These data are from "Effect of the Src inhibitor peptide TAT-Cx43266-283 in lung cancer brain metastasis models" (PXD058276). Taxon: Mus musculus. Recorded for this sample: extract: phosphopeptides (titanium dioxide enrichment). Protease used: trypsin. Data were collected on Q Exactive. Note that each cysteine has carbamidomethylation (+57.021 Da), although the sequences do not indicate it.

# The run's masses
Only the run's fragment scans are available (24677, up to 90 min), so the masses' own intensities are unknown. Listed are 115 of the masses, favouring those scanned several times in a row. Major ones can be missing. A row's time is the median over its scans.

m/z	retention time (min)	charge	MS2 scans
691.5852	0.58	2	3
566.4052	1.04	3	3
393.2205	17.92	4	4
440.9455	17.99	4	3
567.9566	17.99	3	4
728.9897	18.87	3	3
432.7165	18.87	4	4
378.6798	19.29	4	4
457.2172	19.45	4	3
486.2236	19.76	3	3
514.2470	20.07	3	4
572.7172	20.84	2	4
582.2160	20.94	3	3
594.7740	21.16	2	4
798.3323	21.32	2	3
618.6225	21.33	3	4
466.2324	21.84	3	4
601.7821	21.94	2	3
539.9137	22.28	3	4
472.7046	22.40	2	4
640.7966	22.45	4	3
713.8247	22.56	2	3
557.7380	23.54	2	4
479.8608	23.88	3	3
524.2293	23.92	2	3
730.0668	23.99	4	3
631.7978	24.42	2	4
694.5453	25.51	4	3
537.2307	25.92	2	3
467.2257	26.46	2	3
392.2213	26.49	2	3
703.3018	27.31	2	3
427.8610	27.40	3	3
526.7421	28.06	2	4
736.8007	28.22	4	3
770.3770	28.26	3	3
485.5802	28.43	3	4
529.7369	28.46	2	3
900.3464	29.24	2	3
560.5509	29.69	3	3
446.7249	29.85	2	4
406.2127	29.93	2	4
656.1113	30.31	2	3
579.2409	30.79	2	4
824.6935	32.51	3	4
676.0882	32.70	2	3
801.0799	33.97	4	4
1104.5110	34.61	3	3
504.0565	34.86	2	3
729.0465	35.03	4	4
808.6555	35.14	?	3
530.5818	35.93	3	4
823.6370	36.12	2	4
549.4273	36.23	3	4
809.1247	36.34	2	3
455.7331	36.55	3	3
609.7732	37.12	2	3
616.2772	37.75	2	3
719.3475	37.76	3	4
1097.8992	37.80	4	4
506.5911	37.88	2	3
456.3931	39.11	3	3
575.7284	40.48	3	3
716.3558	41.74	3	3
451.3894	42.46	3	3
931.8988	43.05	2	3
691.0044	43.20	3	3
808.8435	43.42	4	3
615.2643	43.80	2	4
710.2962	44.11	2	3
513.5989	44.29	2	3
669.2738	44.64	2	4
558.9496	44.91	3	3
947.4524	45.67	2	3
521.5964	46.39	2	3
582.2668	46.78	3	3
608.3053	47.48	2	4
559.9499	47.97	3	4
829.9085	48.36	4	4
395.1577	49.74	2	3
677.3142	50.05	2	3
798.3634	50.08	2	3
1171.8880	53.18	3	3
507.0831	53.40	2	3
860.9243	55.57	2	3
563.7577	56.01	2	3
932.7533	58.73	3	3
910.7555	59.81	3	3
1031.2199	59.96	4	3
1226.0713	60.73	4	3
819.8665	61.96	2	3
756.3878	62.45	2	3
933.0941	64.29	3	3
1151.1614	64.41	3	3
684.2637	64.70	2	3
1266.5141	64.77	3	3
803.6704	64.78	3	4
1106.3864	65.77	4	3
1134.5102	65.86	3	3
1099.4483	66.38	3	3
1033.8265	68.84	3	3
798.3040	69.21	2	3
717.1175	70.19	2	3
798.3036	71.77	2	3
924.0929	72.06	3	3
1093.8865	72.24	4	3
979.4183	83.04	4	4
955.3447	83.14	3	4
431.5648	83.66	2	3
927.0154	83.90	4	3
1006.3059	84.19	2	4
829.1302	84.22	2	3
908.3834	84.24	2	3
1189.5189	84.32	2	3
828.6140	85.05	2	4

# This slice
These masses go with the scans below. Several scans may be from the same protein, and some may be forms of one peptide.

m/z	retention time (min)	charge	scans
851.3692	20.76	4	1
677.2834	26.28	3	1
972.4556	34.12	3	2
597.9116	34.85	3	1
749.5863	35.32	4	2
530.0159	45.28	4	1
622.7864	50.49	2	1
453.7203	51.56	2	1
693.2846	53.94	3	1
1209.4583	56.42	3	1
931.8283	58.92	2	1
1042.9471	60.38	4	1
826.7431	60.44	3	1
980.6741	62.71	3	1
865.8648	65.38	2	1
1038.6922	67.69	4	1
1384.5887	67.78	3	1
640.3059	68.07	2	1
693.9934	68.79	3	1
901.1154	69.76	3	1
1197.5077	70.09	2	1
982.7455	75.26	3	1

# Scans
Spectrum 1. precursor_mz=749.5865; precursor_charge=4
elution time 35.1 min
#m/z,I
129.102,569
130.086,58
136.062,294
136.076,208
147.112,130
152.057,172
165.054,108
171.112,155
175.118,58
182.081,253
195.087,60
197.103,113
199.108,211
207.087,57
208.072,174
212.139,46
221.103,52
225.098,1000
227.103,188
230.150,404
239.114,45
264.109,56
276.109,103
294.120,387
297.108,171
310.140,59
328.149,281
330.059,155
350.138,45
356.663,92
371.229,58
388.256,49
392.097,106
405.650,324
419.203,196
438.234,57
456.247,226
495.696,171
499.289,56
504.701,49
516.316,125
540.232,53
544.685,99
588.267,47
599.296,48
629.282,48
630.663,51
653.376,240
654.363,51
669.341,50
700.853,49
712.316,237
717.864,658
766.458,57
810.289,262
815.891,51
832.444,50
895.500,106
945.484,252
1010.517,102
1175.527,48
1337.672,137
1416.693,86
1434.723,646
Identified fragments: 129.102 y1-H2O, 130.086 y1-NH3, 147.112 y1, 171.112 internal PT-CO, 197.103 a2, 199.108 internal PT, 207.087 b2-H2O, 212.139 internal TK-H2O, 221.103 internal TH-H2O, 225.098 b2, 227.103 internal PE, 230.150 internal TK, 239.114 internal TH, 294.120 b3-H3PO4, 310.140 internal TPE-H2O, 328.149 internal TPE, 371.229 y3-NH3, 388.256 y3, 392.097 b3, 405.650 b7-H3PO4++, 456.247 internal PETK, 499.289 y4-NH3, 504.701 b9-H3PO4++, 516.316 y4, 540.232 internal PPTED, 544.685 b9-H2O++, 629.282 b6-H3PO4, 630.663 y16+++, 653.376 y5, 669.341 y11++, 717.864 y12++, 766.458 y6, 810.289 b7-H3PO4, 832.444 y14++, 895.500 y7, 945.484 y16++, 1010.517 y8, 1337.672 y11, 1434.723 y12
Call: SHS[Phospho]PTHT[Phospho]PTPETKPPTEDELHQQIK, fairly confident / SHS[Phospho]PT[Phospho]HTPTPETKPPTEDELHQQIK, doubtful
These differ only in where the modification sits.

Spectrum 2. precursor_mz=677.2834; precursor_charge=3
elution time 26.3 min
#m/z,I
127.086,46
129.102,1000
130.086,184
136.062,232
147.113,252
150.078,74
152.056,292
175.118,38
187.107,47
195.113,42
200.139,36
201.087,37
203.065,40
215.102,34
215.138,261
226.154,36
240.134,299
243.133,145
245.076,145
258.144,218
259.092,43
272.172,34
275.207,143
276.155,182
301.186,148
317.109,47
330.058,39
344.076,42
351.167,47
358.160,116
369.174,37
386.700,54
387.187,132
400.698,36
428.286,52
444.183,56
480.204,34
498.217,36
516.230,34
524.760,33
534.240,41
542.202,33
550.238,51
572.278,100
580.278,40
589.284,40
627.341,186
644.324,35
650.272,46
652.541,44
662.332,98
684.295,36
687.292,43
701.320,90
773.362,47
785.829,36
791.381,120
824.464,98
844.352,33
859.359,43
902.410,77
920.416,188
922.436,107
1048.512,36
Identified fragments: 129.102 y1-H2O, 130.086 y1-NH3, 147.113 y1, 240.134 b2-H2O, 258.144 b2, 276.155 y2, 387.187 y3-H2O, 516.230 y10-NH3++, 773.362 y7-H2O, 791.381 y7, 902.410 y9-NH3
Call: KEST[Phospho]PETEEGAPTTSEEK, doubtful / KESTPETEEGAPT[Phospho]TSEEK, doubtful / KES[Phospho]TPETEEGAPTTSEEK, doubtful / KESTPETEEGAPTTS[Phospho]EEK, doubtful
These differ only in where the modification sits.

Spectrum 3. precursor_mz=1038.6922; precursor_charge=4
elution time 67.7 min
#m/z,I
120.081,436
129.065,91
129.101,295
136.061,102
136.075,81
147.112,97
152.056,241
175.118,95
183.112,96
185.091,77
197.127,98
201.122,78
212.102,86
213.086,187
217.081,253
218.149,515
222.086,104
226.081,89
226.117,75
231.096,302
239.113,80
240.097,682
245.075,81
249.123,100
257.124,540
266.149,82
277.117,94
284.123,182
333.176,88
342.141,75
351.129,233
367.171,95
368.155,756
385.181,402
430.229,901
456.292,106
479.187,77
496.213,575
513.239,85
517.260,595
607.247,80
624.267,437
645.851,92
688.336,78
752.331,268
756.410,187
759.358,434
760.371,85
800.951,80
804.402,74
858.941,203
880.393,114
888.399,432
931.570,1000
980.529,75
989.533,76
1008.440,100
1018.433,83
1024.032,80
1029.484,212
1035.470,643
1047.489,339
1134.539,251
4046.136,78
Identified fragments: 120.081 imm. F, 129.101 y1-H2O, 147.112 y1, 185.091 internal SP, 201.122 y2-NH3, 212.102 a2, 213.086 internal PD, 217.081 internal SE, 218.149 y2, 222.086 b2-H2O, 240.097 b2, 245.075 internal ED, 249.123 internal FE-CO, 257.124 internal QQ, 277.117 internal FE, 284.123 internal PDA, 333.176 y3, 351.129 b3-NH3, 368.155 b3, 385.181 internal QQQ, 430.229 y4, 479.187 b4-NH3, 496.213 b4, 513.239 internal QQQQ, 517.260 y5, 607.247 b5-NH3, 624.267 b5, 752.331 b6, 759.358 y7, 880.393 b7, 888.399 y8, 1008.440 b8, 1035.470 y9, 1134.539 y10
Call: [Gln->pyro-Glu]-QQQQQQQQQQQEQQHS[Phospho]SFEDELSEVFENQSPDAK, doubtful / [Gln->pyro-Glu]-QQQQQQQQQQQEQQHSSFEDELS[Phospho]EVFENQSPDAK, doubtful / [Gln->pyro-Glu]-QQQQQQQQQQQEQQHSS[Phospho]FEDELSEVFENQSPDAK, doubtful
These differ only in where the modification sits.

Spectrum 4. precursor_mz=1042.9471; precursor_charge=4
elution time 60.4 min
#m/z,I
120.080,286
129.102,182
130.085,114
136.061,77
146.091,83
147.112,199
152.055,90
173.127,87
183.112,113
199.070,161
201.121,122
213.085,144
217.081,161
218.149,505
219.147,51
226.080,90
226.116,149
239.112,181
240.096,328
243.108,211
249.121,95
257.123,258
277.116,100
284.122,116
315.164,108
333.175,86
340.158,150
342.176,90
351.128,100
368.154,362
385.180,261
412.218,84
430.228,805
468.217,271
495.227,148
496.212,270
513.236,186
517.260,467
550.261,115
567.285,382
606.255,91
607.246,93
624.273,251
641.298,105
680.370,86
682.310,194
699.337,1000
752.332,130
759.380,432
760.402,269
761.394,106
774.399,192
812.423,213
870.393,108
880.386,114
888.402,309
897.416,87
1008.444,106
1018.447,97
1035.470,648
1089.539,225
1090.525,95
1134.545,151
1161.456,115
Identified fragments: 120.080 imm. F, 129.102 y1-H2O, 130.085 y1-NH3, 147.112 y1, 199.070 internal SE-H2O, 201.121 y2-NH3, 213.085 internal PD, 217.081 internal SE, 218.149 y2, 239.112 b2-H2O, 240.096 b2-NH3, 243.108 internal NQ, 249.121 internal FE-CO, 257.123 b2, 277.116 internal FE, 284.122 internal PDA, 315.164 y3-H2O, 333.175 y3, 368.154 b3-NH3, 385.180 b3, 412.218 y4-H2O, 430.228 y4, 495.227 b4-H2O, 496.212 b4-NH3, 513.236 b4, 517.260 y5, 624.273 b5-NH3, 641.298 b5, 752.332 b6-NH3, 870.393 y8-H2O, 880.386 b7-NH3, 888.402 y8, 897.416 b7, 1008.444 b8-NH3, 1018.447 prec-H3PO4++++, 1035.470 y9, 1134.545 y10
Call: QQQQQQQQQQQEQQHS[Phospho]SFEDELSEVFENQSPDAK, doubtful / QQQQQQQQQQQEQQHSS[Phospho]FEDELSEVFENQSPDAK, doubtful / QQQQQQQQQQQEQQHSSFEDELS[Phospho]EVFENQSPDAK, doubtful
These differ only in where the modification sits.

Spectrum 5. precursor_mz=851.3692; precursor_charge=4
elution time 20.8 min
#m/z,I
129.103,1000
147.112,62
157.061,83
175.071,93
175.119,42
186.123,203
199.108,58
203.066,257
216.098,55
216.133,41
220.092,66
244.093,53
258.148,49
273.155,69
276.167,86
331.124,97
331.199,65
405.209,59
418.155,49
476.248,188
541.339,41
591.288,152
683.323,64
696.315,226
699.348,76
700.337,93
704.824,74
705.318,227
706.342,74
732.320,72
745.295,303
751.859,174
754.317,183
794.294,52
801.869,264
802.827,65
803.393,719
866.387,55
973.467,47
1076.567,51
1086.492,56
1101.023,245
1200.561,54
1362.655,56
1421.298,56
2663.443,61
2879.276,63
Identified fragments: 129.103 y1-H2O, 147.112 y1, 175.071 a2, 203.066 b2, 216.098 internal TGG, 273.155 internal SGK, 331.124 b3, 405.209 y4, 418.155 b4, 476.248 y5, 706.342 y7, 751.859 y16++, 803.393 y8, 973.467 y21++, 1101.023 y24++
Call: SDQSSTEDS[Phospho]GKPTGGNSGKPTGGDSGKPTEAGSNK, doubtful / SDQSS[Phospho]TEDSGKPTGGNSGKPTGGDSGKPTEAGSNK, doubtful / SDQSST[Phospho]EDSGKPTGGNSGKPTGGDSGKPTEAGSNK, doubtful
These differ only in where the modification sits.

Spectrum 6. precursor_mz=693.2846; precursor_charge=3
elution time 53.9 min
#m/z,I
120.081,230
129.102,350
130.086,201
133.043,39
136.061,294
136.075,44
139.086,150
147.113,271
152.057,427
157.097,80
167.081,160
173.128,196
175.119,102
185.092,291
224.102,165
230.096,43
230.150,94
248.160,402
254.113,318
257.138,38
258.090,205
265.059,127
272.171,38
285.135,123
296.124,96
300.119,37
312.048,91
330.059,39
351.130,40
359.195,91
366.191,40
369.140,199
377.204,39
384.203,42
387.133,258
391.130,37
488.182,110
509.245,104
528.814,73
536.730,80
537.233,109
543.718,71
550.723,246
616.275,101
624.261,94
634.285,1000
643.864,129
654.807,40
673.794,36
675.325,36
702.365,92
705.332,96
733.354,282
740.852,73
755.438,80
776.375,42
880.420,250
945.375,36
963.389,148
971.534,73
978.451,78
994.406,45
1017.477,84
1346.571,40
Identified fragments: 120.081 imm. F, 129.102 y1-H2O, 130.086 y1-NH3, 133.043 imm. C(cam), 147.113 y1, 157.097 internal PS-CO, 167.081 b2-H3PO4, 185.092 internal PS, 230.096 internal PC-CO, 230.150 y2-H2O, 248.160 y2, 254.113 b3-H3PO4, 257.138 internal FH-CO, 258.090 internal PC, 265.059 b2, 285.135 internal FH, 300.119 internal PSD, 359.195 y3-H2O, 369.140 b4-H3PO4, 377.204 y3, 384.203 internal HFV, 387.133 internal PCE, 391.130 internal CET, 488.182 internal PCET, 509.245 y8++, 537.233 y4, 550.723 b11-H3PO4++, 616.275 y5-H2O, 624.261 b12-H3PO4++, 634.285 y5, 654.807 y11++, 673.794 b13-H3PO4++, 705.332 y12++, 733.354 y6, 740.852 y13++, 880.420 y7, 963.389 b10-H3PO4, 1017.477 y8, 1346.571 b13-H3PO4
Call: S[Phospho]PSDMATSGFHFVPCETK, fairly confident / SPS[Phospho]DMATSGFHFVPCETK, doubtful
These differ only in where the modification sits.

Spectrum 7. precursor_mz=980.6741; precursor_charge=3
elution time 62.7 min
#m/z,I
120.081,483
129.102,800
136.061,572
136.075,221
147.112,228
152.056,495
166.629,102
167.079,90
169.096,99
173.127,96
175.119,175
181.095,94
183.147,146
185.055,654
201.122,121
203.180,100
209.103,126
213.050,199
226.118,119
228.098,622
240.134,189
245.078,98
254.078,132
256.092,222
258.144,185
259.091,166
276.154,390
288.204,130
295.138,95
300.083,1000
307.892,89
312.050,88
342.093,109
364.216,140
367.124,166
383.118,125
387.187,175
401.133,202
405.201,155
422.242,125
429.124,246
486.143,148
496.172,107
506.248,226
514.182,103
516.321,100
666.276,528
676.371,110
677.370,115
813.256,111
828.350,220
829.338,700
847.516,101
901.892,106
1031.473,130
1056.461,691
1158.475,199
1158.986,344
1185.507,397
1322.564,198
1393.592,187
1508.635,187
Identified fragments: 120.081 imm. F, 129.102 y1-H2O, 136.075 imm. Y, 147.112 y1, 185.055 b2-H3PO4, 209.103 internal AH, 245.078 internal DE, 258.144 y2-H2O, 259.091 internal EE, 276.154 y2, 300.083 b3-H3PO4, 387.187 y3-H2O, 405.201 y3, 429.124 b4-H3PO4, 486.143 b5-H3PO4, 506.248 y4, 666.276 y5, 828.350 y13++, 829.338 y6, 901.892 y14++, 1056.461 y8, 1158.475 y19-H3PO4++, 1158.986 y19-H3PO4++ iso1, 1185.507 y9, 1322.564 y10, 1393.592 y11, 1508.635 y12
Call: DS[Phospho]DEGS[Phospho]EEEFFDAHENLYCTEEK, confident

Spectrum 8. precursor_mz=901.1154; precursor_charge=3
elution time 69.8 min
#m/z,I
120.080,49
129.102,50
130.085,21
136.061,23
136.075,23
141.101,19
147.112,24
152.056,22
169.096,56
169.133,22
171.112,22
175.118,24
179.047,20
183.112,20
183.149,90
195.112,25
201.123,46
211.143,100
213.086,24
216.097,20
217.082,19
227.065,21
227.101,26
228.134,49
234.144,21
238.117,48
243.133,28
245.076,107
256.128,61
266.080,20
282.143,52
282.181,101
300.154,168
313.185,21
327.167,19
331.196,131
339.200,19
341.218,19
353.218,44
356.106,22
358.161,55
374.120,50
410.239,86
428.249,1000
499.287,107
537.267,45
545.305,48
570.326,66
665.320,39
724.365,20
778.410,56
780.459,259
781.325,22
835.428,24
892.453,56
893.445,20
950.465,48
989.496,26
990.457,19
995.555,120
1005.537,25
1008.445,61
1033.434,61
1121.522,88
Identified fragments: 129.102 y1-H2O, 130.085 y1-NH3, 141.101 internal AP-CO, 147.112 y1, 169.096 internal AP, 171.112 b2, 183.149 internal PL-CO, 195.112 internal PP, 211.143 internal PL, 216.097 internal SQ, 217.082 internal ED-CO, 227.065 internal ED-H2O, 228.134 internal LN, 234.144 y2, 243.133 internal IE, 245.076 internal ED, 282.143 internal PPS, 282.181 internal PLA, 313.185 y3-H2O, 327.167 b4-H3PO4, 331.196 y3, 339.200 internal QPL, 341.218 internal LNI, 353.218 internal PLAA, 356.106 internal EDE-H2O, 358.161 internal IED, 374.120 internal EDE, 410.239 y4-H2O, 428.249 y4, 499.287 y5, 570.326 y6, 780.459 y8, 995.555 y10, 1008.445 b9, 1121.522 b10
Call: VASS[Phospho]VEQLNIIEDEVSQPLAAPPSK, tentative / VAS[Phospho]SVEQLNIIEDEVSQPLAAPPSK, tentative
These differ only in where the modification sits.

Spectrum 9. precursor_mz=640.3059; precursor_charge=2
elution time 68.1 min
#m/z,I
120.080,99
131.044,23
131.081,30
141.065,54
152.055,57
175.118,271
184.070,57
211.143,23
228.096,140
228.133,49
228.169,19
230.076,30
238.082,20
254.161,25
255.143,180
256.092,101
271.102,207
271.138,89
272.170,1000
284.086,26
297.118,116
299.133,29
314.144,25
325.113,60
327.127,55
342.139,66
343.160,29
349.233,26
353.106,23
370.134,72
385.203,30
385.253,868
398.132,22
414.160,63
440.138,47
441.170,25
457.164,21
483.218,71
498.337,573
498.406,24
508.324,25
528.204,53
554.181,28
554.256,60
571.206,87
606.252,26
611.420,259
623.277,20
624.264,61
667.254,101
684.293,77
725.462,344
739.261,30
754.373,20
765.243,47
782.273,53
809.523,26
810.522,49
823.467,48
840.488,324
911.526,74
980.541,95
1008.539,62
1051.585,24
Identified fragments: 175.118 y1, 211.143 internal LP, 228.133 internal LN, 254.161 y2-H2O, 255.143 y2-NH3, 272.170 y2, 342.139 b4-H3PO4, 343.160 internal NEV, 385.253 y3, 823.467 y7-NH3, 840.488 y7
Call: S[Phospho]QGSLNEVLPR, tentative / SQGS[Phospho]LNEVLPR, tentative
These differ only in where the modification sits.

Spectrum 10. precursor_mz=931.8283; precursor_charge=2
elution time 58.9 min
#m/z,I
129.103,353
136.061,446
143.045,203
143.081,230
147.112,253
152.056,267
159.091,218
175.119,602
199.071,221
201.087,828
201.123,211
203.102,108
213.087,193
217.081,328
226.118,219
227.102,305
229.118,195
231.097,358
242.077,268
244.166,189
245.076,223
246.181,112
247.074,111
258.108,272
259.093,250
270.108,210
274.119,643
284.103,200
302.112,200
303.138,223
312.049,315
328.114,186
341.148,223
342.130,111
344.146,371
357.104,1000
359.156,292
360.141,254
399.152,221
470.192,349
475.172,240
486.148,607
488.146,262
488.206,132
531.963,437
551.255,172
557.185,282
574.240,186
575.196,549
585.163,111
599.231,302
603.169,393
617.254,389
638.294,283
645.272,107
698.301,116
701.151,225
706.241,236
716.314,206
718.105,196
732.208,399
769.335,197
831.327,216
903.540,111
Identified fragments: 143.081 b2, 201.087 y2-H2O, 258.108 b3, 341.148 b4-H2O, 342.130 internal TEE-H2O, 344.146 internal EVD, 359.156 b4, 360.141 internal TEE, 470.192 b5-H2O, 488.206 b5, 575.196 y6-H3PO4, 599.231 b6-H2O, 617.254 b6, 698.301 b7-H2O, 706.241 y7-H3PO4, 716.314 b7, 831.327 b8
Call: AADTEEVDIDMDS[Phospho]GDEA, confident

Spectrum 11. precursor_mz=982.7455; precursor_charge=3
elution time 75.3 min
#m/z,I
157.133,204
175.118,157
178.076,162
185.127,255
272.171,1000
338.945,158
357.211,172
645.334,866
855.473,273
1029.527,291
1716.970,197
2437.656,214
Identified fragments: 157.133 a2, 175.118 y1, 185.127 b2, 272.171 y2, 357.211 b4, 645.334 y5, 855.473 y7, 1029.527 y9
Call: ALATPST[Phospho]PPNS[Phospho]PAQS[Phospho]PCSSPLPFEPR, doubtful / ALATPS[Phospho]TPPNS[Phospho]PAQS[Phospho]PCSSPLPFEPR, doubtful / ALATPSTPPNS[Phospho]PAQS[Phospho]PCSS[Phospho]PLPFEPR, doubtful / ALATPS[Phospho]T[Phospho]PPNSPAQS[Phospho]PCSSPLPFEPR, doubtful
These differ only in where the modification sits.

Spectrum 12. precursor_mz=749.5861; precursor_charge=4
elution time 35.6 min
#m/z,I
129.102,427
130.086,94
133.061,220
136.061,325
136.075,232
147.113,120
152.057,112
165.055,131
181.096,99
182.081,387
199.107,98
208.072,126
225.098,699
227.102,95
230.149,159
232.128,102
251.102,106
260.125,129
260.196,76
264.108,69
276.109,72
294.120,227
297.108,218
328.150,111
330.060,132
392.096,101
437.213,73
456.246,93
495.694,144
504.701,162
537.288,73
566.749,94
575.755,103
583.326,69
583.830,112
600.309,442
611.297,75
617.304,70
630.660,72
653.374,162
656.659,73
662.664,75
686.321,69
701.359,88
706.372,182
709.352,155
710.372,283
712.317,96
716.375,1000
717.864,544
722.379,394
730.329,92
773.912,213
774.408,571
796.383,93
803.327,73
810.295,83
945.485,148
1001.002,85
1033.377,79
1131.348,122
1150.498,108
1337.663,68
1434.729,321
The same precursor as scan 1. A modification may sit on another residue here, which would move the fragments between the two sites. The peaks in common include that scan's b3, y1, y5, y11, y12, y12++, y16++ and y16+++.
Identified fragments: 129.102 y1-H2O, 130.086 y1-NH3, 147.113 y1, 225.098 b2, 260.196 y2, 294.120 b3-H3PO4, 328.150 internal PET, 392.096 b3, 437.213 internal PTHT, 456.246 internal PETK, 504.701 b9-H3PO4++, 630.660 y16+++, 653.374 y5, 709.352 y12-NH3++, 717.864 y12++, 730.329 b7-H3PO4, 810.295 b7-H2O, 945.485 y16++, 1337.663 y11, 1434.729 y12
Call: SHS[Phospho]PTHTPT[Phospho]PETKPPTEDELHQQIK, tentative / SHS[Phospho]PTHT[Phospho]PTPETKPPTEDELHQQIK, doubtful / SHS[Phospho]PT[Phospho]HTPTPETKPPTEDELHQQIK, doubtful
These differ only in where the modification sits.

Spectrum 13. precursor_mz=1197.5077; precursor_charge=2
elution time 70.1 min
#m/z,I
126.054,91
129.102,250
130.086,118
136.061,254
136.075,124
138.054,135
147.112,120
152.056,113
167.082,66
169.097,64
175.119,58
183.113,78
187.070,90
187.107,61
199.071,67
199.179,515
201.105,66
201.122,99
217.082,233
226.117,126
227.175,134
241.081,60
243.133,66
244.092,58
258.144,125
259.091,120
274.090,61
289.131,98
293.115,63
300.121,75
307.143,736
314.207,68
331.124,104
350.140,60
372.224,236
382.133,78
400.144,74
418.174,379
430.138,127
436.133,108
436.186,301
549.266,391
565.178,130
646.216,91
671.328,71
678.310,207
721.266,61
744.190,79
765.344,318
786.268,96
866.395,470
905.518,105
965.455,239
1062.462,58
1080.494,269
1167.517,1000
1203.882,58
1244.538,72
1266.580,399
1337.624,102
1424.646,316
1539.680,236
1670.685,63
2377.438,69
Identified fragments: 129.102 y1-H2O, 130.086 y1-NH3, 147.112 y1, 169.097 internal VS-H2O, 183.113 internal IS-H2O, 187.107 internal VS, 199.071 internal SE-H2O, 199.179 a2, 201.122 internal IS, 217.082 internal SE, 227.175 b2, 243.133 internal EL, 244.092 internal EN, 258.144 internal SAV, 289.131 y2-H2O, 307.143 y2, 314.207 b3, 331.124 internal SEN, 418.174 y3-H2O, 436.186 y3, 549.266 y4, 678.310 y5, 765.344 y6, 866.395 y7, 965.455 y8, 1062.462 y9-H2O, 1080.494 y9, 1167.517 y10, 1266.580 y11, 1337.624 y12, 1424.646 y13, 1539.680 y14
Call: IISENS[Phospho]MDSAVSDVTSELECK, fairly confident

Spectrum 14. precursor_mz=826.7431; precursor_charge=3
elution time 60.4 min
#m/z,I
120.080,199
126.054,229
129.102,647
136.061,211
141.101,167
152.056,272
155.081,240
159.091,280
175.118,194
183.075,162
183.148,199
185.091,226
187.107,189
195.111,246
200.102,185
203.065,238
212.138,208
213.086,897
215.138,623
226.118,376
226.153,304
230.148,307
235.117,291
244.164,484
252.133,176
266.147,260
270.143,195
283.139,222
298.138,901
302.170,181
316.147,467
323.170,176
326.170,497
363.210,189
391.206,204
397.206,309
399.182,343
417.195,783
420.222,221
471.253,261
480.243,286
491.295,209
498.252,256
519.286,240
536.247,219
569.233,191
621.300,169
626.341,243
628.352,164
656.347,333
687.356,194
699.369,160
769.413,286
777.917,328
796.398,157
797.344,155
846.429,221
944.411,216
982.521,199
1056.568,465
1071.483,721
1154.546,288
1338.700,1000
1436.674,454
Identified fragments: 120.080 imm. F, 129.102 y1-H2O, 203.065 b2, 226.153 y2-H2O, 244.164 y2, 283.139 internal PGQ, 298.138 b3-H2O, 302.170 internal SIT, 316.147 b3, 326.170 internal PDI, 397.206 internal PDIA, 399.182 y7++, 417.195 b4, 471.253 y5-H3PO4, 498.252 internal PDIAT, 569.233 y5, 699.369 y7-H3PO4, 797.344 y7, 846.429 y8-H3PO4, 944.411 y8, 982.521 y19-H3PO4++, 1056.568 y10-H3PO4, 1154.546 y10, 1338.700 y13-H3PO4, 1436.674 y13
Call: DSITPDIATKPGQPLFLDSAS[Phospho]PK, leaning / DSITPDIATKPGQPLFLDS[Phospho]ASPK, doubtful
These differ only in where the modification sits.

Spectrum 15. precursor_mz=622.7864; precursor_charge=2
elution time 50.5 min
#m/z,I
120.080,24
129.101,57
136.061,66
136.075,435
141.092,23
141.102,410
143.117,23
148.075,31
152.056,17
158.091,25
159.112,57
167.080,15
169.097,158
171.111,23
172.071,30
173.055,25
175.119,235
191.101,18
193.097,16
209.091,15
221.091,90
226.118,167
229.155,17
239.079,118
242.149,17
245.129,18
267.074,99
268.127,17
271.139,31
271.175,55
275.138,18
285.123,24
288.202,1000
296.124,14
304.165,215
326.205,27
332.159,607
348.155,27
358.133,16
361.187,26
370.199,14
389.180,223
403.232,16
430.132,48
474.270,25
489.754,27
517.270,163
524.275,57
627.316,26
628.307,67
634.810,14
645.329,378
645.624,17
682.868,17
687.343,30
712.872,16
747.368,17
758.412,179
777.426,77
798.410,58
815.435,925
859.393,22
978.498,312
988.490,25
Identified fragments: 136.075 imm. Y, 143.117 internal GL-CO, 158.091 y1-NH3, 169.097 b2-H3PO4, 171.111 internal GL, 175.119 y1, 193.097 internal YG-CO, 221.091 internal YG, 239.079 a2, 242.149 internal LQ, 267.074 b2, 271.175 y2-NH3, 288.202 y2, 332.159 b3-H3PO4, 358.133 internal QND, 389.180 b4-H3PO4, 403.232 y3, 430.132 b3, 489.754 y8++, 517.270 y4, 627.316 y5-H2O, 628.307 y5-NH3, 645.329 y5, 758.412 y6, 798.410 y7-NH3, 815.435 y7, 859.393 b8-H3PO4, 978.498 y8
Call: S[Phospho]VYGLQNDIR, confident

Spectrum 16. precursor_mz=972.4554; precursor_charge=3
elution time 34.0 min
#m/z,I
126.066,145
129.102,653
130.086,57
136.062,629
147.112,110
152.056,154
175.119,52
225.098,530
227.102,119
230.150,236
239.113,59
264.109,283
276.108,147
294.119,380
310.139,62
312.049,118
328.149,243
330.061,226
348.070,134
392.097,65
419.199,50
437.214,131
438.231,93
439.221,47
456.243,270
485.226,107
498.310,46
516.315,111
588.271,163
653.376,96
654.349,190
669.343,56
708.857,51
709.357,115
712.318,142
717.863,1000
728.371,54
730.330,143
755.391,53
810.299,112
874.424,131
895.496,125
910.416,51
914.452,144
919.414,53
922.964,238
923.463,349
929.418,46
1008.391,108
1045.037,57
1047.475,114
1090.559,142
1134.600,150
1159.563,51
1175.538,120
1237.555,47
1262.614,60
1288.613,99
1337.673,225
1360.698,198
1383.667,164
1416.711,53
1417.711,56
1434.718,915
Relative to scan 1, this peptide measures about 79.97 Da lighter. Recurring here: that scan's y1, y4, y5, y7, y11, y11++, y12 and y12++.
Identified fragments: 129.102 y1-H2O, 130.086 y1-NH3, 147.112 y1, 225.098 b2, 227.102 internal PE, 230.150 internal TK, 239.113 internal TH, 294.119 b3-H3PO4, 310.139 internal TPE-H2O, 328.149 internal TPE, 392.097 b3, 437.214 internal PTHT, 456.243 internal PETK, 516.315 y4, 653.376 y5, 654.349 internal PTPETK, 669.343 y11++, 708.857 y12-H2O++, 709.357 y12-NH3++, 717.863 y12++, 730.330 b7-H3PO4, 810.299 b7-H2O, 895.496 y7, 1008.391 b9-H2O, 1337.673 y11, 1383.667 b13-H3PO4, 1416.711 y12-H2O, 1417.711 y12-NH3, 1434.718 y12
Call: SHS[Phospho]PTHTPTPETKPPTEDELHQQIK, fairly confident

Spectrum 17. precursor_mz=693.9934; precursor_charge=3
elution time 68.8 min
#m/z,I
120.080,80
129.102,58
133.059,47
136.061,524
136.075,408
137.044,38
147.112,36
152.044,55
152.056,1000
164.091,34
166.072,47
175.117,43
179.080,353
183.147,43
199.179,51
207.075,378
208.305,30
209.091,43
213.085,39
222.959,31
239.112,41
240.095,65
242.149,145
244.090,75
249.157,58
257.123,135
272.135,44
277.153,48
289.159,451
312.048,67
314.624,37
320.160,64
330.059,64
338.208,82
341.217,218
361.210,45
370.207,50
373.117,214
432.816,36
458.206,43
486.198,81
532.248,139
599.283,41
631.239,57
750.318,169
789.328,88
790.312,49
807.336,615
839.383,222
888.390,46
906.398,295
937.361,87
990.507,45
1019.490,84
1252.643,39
Identified fragments: nothing assigned
Call: unidentified

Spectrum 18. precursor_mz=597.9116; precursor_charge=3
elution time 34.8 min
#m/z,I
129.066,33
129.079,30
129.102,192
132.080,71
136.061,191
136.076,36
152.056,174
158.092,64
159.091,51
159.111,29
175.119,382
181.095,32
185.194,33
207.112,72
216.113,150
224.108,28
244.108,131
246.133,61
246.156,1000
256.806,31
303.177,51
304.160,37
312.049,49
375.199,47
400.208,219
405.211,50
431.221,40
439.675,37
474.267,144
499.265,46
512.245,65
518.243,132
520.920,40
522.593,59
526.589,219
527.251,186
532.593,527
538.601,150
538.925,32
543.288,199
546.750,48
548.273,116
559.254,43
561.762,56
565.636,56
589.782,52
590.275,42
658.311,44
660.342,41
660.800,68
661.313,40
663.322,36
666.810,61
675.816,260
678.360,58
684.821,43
Identified fragments: 158.092 y1-NH3, 159.091 imm. W, 175.119 y1, 216.113 a2, 244.108 b2, 246.156 y2, 375.199 y3, 400.208 b3, 405.211 b7-H3PO4++, 474.267 y4, 527.251 b9-H3PO4++, 543.288 y5-H3PO4, 658.311 y6-H3PO4
Call: GWRPSS[Phospho]REDS[Phospho]VEAR, tentative / GWRPS[Phospho]SREDS[Phospho]VEAR, tentative
These differ only in where the modification sits.

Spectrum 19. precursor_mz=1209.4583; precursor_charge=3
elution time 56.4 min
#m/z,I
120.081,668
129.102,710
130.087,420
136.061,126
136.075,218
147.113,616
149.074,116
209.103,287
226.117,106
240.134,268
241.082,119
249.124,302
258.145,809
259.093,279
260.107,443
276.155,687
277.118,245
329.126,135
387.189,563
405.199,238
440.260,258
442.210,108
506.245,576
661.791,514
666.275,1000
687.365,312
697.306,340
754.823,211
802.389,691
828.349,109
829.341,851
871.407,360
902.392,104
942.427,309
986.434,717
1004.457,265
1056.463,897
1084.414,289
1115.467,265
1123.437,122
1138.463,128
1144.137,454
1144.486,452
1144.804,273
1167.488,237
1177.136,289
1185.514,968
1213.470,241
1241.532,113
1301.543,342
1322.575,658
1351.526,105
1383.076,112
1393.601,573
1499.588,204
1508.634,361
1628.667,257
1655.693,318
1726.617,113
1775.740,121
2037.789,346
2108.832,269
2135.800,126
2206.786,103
Against scan 7, the neutral mass is about 686.35 Da heavier. Shared peaks include that scan's y5, y6, y8, y9, y10, y11, y12 and y13++.
Identified fragments: 120.081 imm. F, 129.102 y1-H2O, 130.087 y1-NH3, 136.075 imm. Y, 147.113 y1, 209.103 internal AH, 241.082 internal EE-H2O, 249.124 internal EF-CO, 258.145 y2-H2O, 259.093 internal EE, 260.107 b2, 276.155 y2, 277.118 internal EF, 329.126 b3-H2O, 387.189 y3-H2O, 405.199 y3, 442.210 b4-H2O, 506.245 y4, 661.791 y10++, 666.275 y5, 687.365 b6, 697.306 y11++, 754.823 y12++, 802.389 b7, 828.349 y13++, 829.341 y6, 871.407 b8-H3PO4, 942.427 y7, 986.434 b9-H3PO4, 1056.463 y8, 1084.414 b9, 1115.467 b10-H3PO4, 1167.488 y9-H2O, 1185.514 y9, 1213.470 b10, 1322.575 y10, 1393.601 y11, 1499.588 y24-H3PO4++, 1508.634 y12, 1655.693 y13, 1726.617 b15-H3PO4, 2135.800 b18-H3PO4
Call: MQSIARDS[Phospho]DEGS[Phospho]EEEFFDAHENLYCTEEK, confident

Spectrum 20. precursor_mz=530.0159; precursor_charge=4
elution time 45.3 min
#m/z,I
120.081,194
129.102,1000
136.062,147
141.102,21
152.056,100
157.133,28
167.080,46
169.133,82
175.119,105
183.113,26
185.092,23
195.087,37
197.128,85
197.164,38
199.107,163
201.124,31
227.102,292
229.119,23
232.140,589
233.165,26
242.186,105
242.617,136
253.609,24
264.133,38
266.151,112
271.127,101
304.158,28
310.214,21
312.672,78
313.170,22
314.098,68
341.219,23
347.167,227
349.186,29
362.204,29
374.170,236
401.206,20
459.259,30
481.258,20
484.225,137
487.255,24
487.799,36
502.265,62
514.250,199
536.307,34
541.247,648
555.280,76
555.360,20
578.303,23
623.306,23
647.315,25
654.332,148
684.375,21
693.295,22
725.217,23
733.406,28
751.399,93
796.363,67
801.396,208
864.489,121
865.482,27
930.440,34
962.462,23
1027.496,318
Identified fragments: 120.081 imm. F, 169.133 internal PV-CO, 175.119 y1, 195.087 internal GH, 197.128 internal PV, 199.107 internal PE-CO, 201.124 internal LD-CO, 227.102 internal PE, 229.119 internal LD, 232.140 y2, 242.186 b2, 242.617 y4++, 271.127 y5++, 310.214 internal PVL, 347.167 y3, 374.170 internal PEF, 401.206 y7++, 484.225 y4, 487.255 internal PEFI, 502.265 internal KPEF, 514.250 y9++, 541.247 y5, 555.280 b5-H3PO4, 578.303 y10++, 654.332 y6, 684.375 y12++, 751.399 b7-H3PO4, 801.396 y7, 864.489 b8-H3PO4, 930.440 y8, 962.462 b8, 1027.496 y9
Call: KLDES[Phospho]PVLKPEFIGHDGR, confident

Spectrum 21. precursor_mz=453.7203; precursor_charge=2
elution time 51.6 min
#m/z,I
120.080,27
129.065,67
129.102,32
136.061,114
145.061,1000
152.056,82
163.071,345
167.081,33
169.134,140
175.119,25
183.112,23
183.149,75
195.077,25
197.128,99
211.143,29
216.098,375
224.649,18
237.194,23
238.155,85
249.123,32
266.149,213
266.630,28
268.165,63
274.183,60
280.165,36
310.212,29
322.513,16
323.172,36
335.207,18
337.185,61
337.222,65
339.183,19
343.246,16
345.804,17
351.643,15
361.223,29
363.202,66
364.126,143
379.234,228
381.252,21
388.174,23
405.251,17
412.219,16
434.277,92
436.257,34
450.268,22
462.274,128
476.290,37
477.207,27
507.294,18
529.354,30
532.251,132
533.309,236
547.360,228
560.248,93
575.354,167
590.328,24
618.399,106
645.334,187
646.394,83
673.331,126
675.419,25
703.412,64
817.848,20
Identified fragments: 129.065 internal AG, 145.061 y2-H2O, 163.071 y2, 169.134 internal PV-CO, 183.149 a2, 197.128 internal PV, 211.143 b2, 216.098 y3-H2O, 268.165 internal PVA, 310.212 b3, 364.126 internal PVS[Phospho], 379.234 b4-H3PO4, 412.219 y5-H2O, 476.290 b5-H3PO4, 477.207 b4, 560.248 internal PVS[Phospho]PV, 575.354 b6-H3PO4, 645.334 a6, 646.394 b7-H3PO4, 673.331 b6, 703.412 b8-H3PO4
Call: LPVS[Phospho]PVAGS, confident

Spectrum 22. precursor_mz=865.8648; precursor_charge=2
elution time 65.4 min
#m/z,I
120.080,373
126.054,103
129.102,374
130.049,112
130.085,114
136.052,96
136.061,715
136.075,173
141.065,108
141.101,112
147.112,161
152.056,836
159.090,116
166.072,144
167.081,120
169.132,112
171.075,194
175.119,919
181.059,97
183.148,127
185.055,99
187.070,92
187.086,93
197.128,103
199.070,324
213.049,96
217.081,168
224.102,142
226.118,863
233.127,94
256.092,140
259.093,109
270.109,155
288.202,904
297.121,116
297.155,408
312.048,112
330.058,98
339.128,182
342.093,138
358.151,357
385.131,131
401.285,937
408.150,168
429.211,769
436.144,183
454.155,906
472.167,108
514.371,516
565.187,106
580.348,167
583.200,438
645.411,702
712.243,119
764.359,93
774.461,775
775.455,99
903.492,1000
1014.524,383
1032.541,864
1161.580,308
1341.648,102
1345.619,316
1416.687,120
Identified fragments: 175.119 y1, 199.070 b2-H2O, 217.081 b2, 259.093 internal EE, 270.109 b3-H2O, 288.202 y2, 401.285 y3, 472.167 b5-H3PO4, 514.371 y4, 645.411 y5, 774.461 y6, 903.492 y7, 1014.524 y8-H2O, 1032.541 y8, 1161.580 y9, 1345.619 y11-H3PO4
Call: ESAS[Phospho]DEEEEMLLLR, confident

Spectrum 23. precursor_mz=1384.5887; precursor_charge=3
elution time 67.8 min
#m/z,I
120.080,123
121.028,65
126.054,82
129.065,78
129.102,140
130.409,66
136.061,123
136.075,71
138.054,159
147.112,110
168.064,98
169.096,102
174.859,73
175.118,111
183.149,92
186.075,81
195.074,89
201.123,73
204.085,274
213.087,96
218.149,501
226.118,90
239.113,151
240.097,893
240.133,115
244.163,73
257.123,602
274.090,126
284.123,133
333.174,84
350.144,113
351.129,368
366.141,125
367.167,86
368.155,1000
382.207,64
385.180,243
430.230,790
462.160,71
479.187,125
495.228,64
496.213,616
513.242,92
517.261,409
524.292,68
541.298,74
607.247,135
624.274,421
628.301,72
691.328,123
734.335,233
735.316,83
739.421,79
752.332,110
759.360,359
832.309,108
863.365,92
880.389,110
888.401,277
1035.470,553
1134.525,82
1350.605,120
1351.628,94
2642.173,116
Identified fragments: 120.080 imm. F, 129.102 y1-H2O, 147.112 y1, 201.123 y2-NH3, 213.087 internal PD, 218.149 y2, 240.097 b2, 257.123 internal QQ, 284.123 internal PDA, 333.174 y3, 350.144 b3-H2O, 351.129 b3-NH3, 368.155 b3, 385.180 internal QQQ, 430.230 y4, 479.187 b4-NH3, 496.213 b4, 513.242 internal QQQQ, 517.261 y5, 607.247 b5-NH3, 624.274 b5, 752.332 b6, 759.360 y7, 863.365 b7-NH3, 880.389 b7, 888.401 y8, 1035.470 y9, 1134.525 y10, 1350.605 y12
Call: [Gln->pyro-Glu]-QQQQQQQQQQQEQQHSS[Phospho]FEDELSEVFENQSPDAK, tentative / [Gln->pyro-Glu]-QQQQQQQQQQQEQQHS[Phospho]SFEDELSEVFENQSPDAK, tentative
These differ only in where the modification sits.

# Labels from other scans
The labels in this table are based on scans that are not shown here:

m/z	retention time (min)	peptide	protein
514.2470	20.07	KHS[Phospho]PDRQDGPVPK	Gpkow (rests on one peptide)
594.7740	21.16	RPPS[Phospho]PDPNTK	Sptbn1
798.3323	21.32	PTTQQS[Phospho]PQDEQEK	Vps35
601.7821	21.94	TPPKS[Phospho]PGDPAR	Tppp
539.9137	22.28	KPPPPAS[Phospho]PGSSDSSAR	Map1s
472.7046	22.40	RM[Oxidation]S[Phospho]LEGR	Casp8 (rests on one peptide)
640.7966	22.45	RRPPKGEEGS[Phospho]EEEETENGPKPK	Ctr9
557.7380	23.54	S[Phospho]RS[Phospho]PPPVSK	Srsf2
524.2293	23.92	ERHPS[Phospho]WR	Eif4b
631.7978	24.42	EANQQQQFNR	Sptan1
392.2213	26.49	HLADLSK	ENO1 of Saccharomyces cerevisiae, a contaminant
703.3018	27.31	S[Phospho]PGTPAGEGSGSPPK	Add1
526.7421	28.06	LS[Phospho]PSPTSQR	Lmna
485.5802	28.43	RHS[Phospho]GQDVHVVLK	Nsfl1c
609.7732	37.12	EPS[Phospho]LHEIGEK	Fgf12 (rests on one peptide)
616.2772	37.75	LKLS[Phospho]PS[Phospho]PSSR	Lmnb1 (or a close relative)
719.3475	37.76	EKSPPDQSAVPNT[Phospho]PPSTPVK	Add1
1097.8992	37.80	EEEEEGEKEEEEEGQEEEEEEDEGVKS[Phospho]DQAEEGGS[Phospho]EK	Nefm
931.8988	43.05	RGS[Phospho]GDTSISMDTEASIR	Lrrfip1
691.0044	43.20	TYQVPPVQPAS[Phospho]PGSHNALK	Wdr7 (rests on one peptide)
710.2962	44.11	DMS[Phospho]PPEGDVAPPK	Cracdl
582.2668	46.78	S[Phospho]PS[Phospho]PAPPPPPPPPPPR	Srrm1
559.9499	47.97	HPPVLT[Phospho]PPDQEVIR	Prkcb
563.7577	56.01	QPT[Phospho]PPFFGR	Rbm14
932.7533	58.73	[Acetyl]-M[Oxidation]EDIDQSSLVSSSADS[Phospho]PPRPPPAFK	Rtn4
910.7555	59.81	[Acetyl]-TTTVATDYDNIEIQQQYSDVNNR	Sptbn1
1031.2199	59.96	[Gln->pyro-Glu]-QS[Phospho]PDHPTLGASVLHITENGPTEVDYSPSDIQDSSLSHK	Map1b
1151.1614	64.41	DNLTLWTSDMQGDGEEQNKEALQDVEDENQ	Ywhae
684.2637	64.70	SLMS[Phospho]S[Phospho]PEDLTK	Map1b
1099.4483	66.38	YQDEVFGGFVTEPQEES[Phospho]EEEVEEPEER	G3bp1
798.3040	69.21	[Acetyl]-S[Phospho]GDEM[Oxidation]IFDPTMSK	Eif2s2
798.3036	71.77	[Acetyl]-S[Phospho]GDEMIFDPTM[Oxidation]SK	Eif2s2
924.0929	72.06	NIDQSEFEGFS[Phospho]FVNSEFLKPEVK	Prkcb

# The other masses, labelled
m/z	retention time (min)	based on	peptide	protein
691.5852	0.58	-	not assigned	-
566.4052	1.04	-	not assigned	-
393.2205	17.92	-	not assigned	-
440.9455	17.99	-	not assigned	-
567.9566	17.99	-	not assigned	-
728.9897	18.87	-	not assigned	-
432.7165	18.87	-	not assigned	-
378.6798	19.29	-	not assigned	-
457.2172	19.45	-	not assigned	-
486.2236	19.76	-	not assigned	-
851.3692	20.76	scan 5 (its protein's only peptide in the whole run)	SDQSSTEDS[Phospho]GKPTGGNSGKPTGGDSGKPTEAGSNK (site uncertain)	Tgoln1 (rests on one peptide)
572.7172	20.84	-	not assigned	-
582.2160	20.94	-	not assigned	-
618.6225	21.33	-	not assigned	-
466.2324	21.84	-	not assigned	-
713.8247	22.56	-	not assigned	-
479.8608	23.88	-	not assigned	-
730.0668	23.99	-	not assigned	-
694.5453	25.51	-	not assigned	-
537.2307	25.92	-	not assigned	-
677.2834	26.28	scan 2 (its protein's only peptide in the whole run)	KEST[Phospho]PETEEGAPTTSEEK (only a guess)	Smpx, if the peptide is right (rests on one peptide)
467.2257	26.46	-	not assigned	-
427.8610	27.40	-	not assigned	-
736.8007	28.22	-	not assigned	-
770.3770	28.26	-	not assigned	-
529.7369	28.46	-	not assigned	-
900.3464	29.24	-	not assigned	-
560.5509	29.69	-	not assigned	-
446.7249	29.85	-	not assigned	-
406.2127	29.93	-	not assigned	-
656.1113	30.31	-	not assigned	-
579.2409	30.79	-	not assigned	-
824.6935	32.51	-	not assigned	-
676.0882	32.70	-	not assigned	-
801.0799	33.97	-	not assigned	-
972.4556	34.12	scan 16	SHS[Phospho]PTHTPTPETKPPTEDELHQQIK	Rgs7
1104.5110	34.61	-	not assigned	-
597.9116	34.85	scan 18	GWRPSS[Phospho]REDS[Phospho]VEAR (site uncertain)	Chga
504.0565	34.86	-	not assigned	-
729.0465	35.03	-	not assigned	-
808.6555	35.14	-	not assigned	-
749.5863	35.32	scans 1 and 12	SHS[Phospho]PTHT[Phospho]PTPETKPPTEDELHQQIK (site uncertain)	Rgs7
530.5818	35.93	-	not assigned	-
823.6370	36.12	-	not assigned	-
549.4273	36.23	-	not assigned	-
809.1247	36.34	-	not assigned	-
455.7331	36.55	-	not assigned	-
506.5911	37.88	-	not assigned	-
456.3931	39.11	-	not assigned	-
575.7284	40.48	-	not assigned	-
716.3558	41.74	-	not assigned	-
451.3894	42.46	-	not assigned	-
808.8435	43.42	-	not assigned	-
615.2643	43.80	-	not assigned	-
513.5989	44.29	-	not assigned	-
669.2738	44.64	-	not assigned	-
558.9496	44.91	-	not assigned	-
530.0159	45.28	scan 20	KLDES[Phospho]PVLKPEFIGHDGR	Setd2
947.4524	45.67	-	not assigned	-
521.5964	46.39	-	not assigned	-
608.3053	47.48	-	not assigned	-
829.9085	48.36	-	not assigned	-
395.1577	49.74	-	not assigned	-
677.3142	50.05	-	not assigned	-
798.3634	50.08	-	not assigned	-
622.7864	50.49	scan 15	S[Phospho]VYGLQNDIR	Rgs7
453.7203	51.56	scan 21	LPVS[Phospho]PVAGS	Rrp9
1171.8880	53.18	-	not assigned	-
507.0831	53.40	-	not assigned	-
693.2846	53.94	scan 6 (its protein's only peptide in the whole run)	S[Phospho]PSDMATSGFHFVPCETK (site uncertain)	Ttc39b (rests on one peptide)
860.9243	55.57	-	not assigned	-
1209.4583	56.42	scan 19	MQSIARDS[Phospho]DEGS[Phospho]EEEFFDAHENLYCTEEK	Pitpnm2
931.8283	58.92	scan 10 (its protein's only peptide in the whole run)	AADTEEVDIDMDS[Phospho]GDEA	Mbd2 (rests on one peptide)
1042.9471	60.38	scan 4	QQQQQQQQQQQEQQHS[Phospho]SFEDELSEVFENQSPDAK (site uncertain)	Chga
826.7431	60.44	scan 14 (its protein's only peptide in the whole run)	DSITPDIATKPGQPLFLDSAS[Phospho]PK (site uncertain)	Znf800 (rests on one peptide)
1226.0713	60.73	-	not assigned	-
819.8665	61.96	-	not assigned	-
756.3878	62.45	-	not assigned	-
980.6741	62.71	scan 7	DS[Phospho]DEGS[Phospho]EEEFFDAHENLYCTEEK	Pitpnm2
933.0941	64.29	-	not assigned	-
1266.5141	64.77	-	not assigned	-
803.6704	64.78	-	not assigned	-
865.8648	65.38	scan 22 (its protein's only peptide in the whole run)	ESAS[Phospho]DEEEEMLLLR	Uncharacterized protein C19orf44 homolog (Q922C1) (rests on one peptide)
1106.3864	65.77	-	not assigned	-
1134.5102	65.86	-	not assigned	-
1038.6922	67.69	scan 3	[Gln->pyro-Glu]-QQQQQQQQQQQEQQHS[Phospho]SFEDELSEVFENQSPDAK (site uncertain)	Chga
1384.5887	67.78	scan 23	[Gln->pyro-Glu]-QQQQQQQQQQQEQQHSS[Phospho]FEDELSEVFENQSPDAK (site uncertain)	Chga
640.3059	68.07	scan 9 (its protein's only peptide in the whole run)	S[Phospho]QGSLNEVLPR (site uncertain)	Nrif1 (rests on one peptide)
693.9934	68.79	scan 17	not assigned	-
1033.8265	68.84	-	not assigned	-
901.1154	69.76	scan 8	VASS[Phospho]VEQLNIIEDEVSQPLAAPPSK (site uncertain)	Pitpnm2
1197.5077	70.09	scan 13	IISENS[Phospho]MDSAVSDVTSELECK	Setd2
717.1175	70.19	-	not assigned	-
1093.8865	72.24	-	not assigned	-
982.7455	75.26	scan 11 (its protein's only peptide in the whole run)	ALATPST[Phospho]PPNS[Phospho]PAQS[Phospho]PCSSPLPFEPR (only a guess)	Trak2, if the peptide is right (rests on one peptide)
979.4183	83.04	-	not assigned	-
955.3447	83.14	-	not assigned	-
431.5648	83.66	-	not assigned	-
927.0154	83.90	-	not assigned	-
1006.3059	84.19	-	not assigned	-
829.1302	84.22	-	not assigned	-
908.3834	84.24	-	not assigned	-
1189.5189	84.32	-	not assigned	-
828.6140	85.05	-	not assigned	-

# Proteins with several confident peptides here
- Scans 1, 12, 15 and 16: 2 peptides of Regulator of G-protein signaling 7 (Rgs7, O54829). These scans cover residues 229-263 of its 469 residues.
- Scans 3, 4, 18 and 23: 2 peptides of Chromogranin-A (Chga, P26339). These scans cover residues 103-136 and 405-418 of its 463 residues.
- Scans 7, 8 and 19: 3 peptides of Membrane-associated phosphatidylinositol transfer protein 2 (Pitpnm2, Q6ZPQ6). These scans cover residues 327-355 and 394-418 of its 1335 residues.
- Scans 13 and 20: 2 peptides of Histone-lysine N-methyltransferase SETD2 (Setd2, E9Q5F9). These scans cover residues 629-646 and 1857-1877 of its 2537 residues.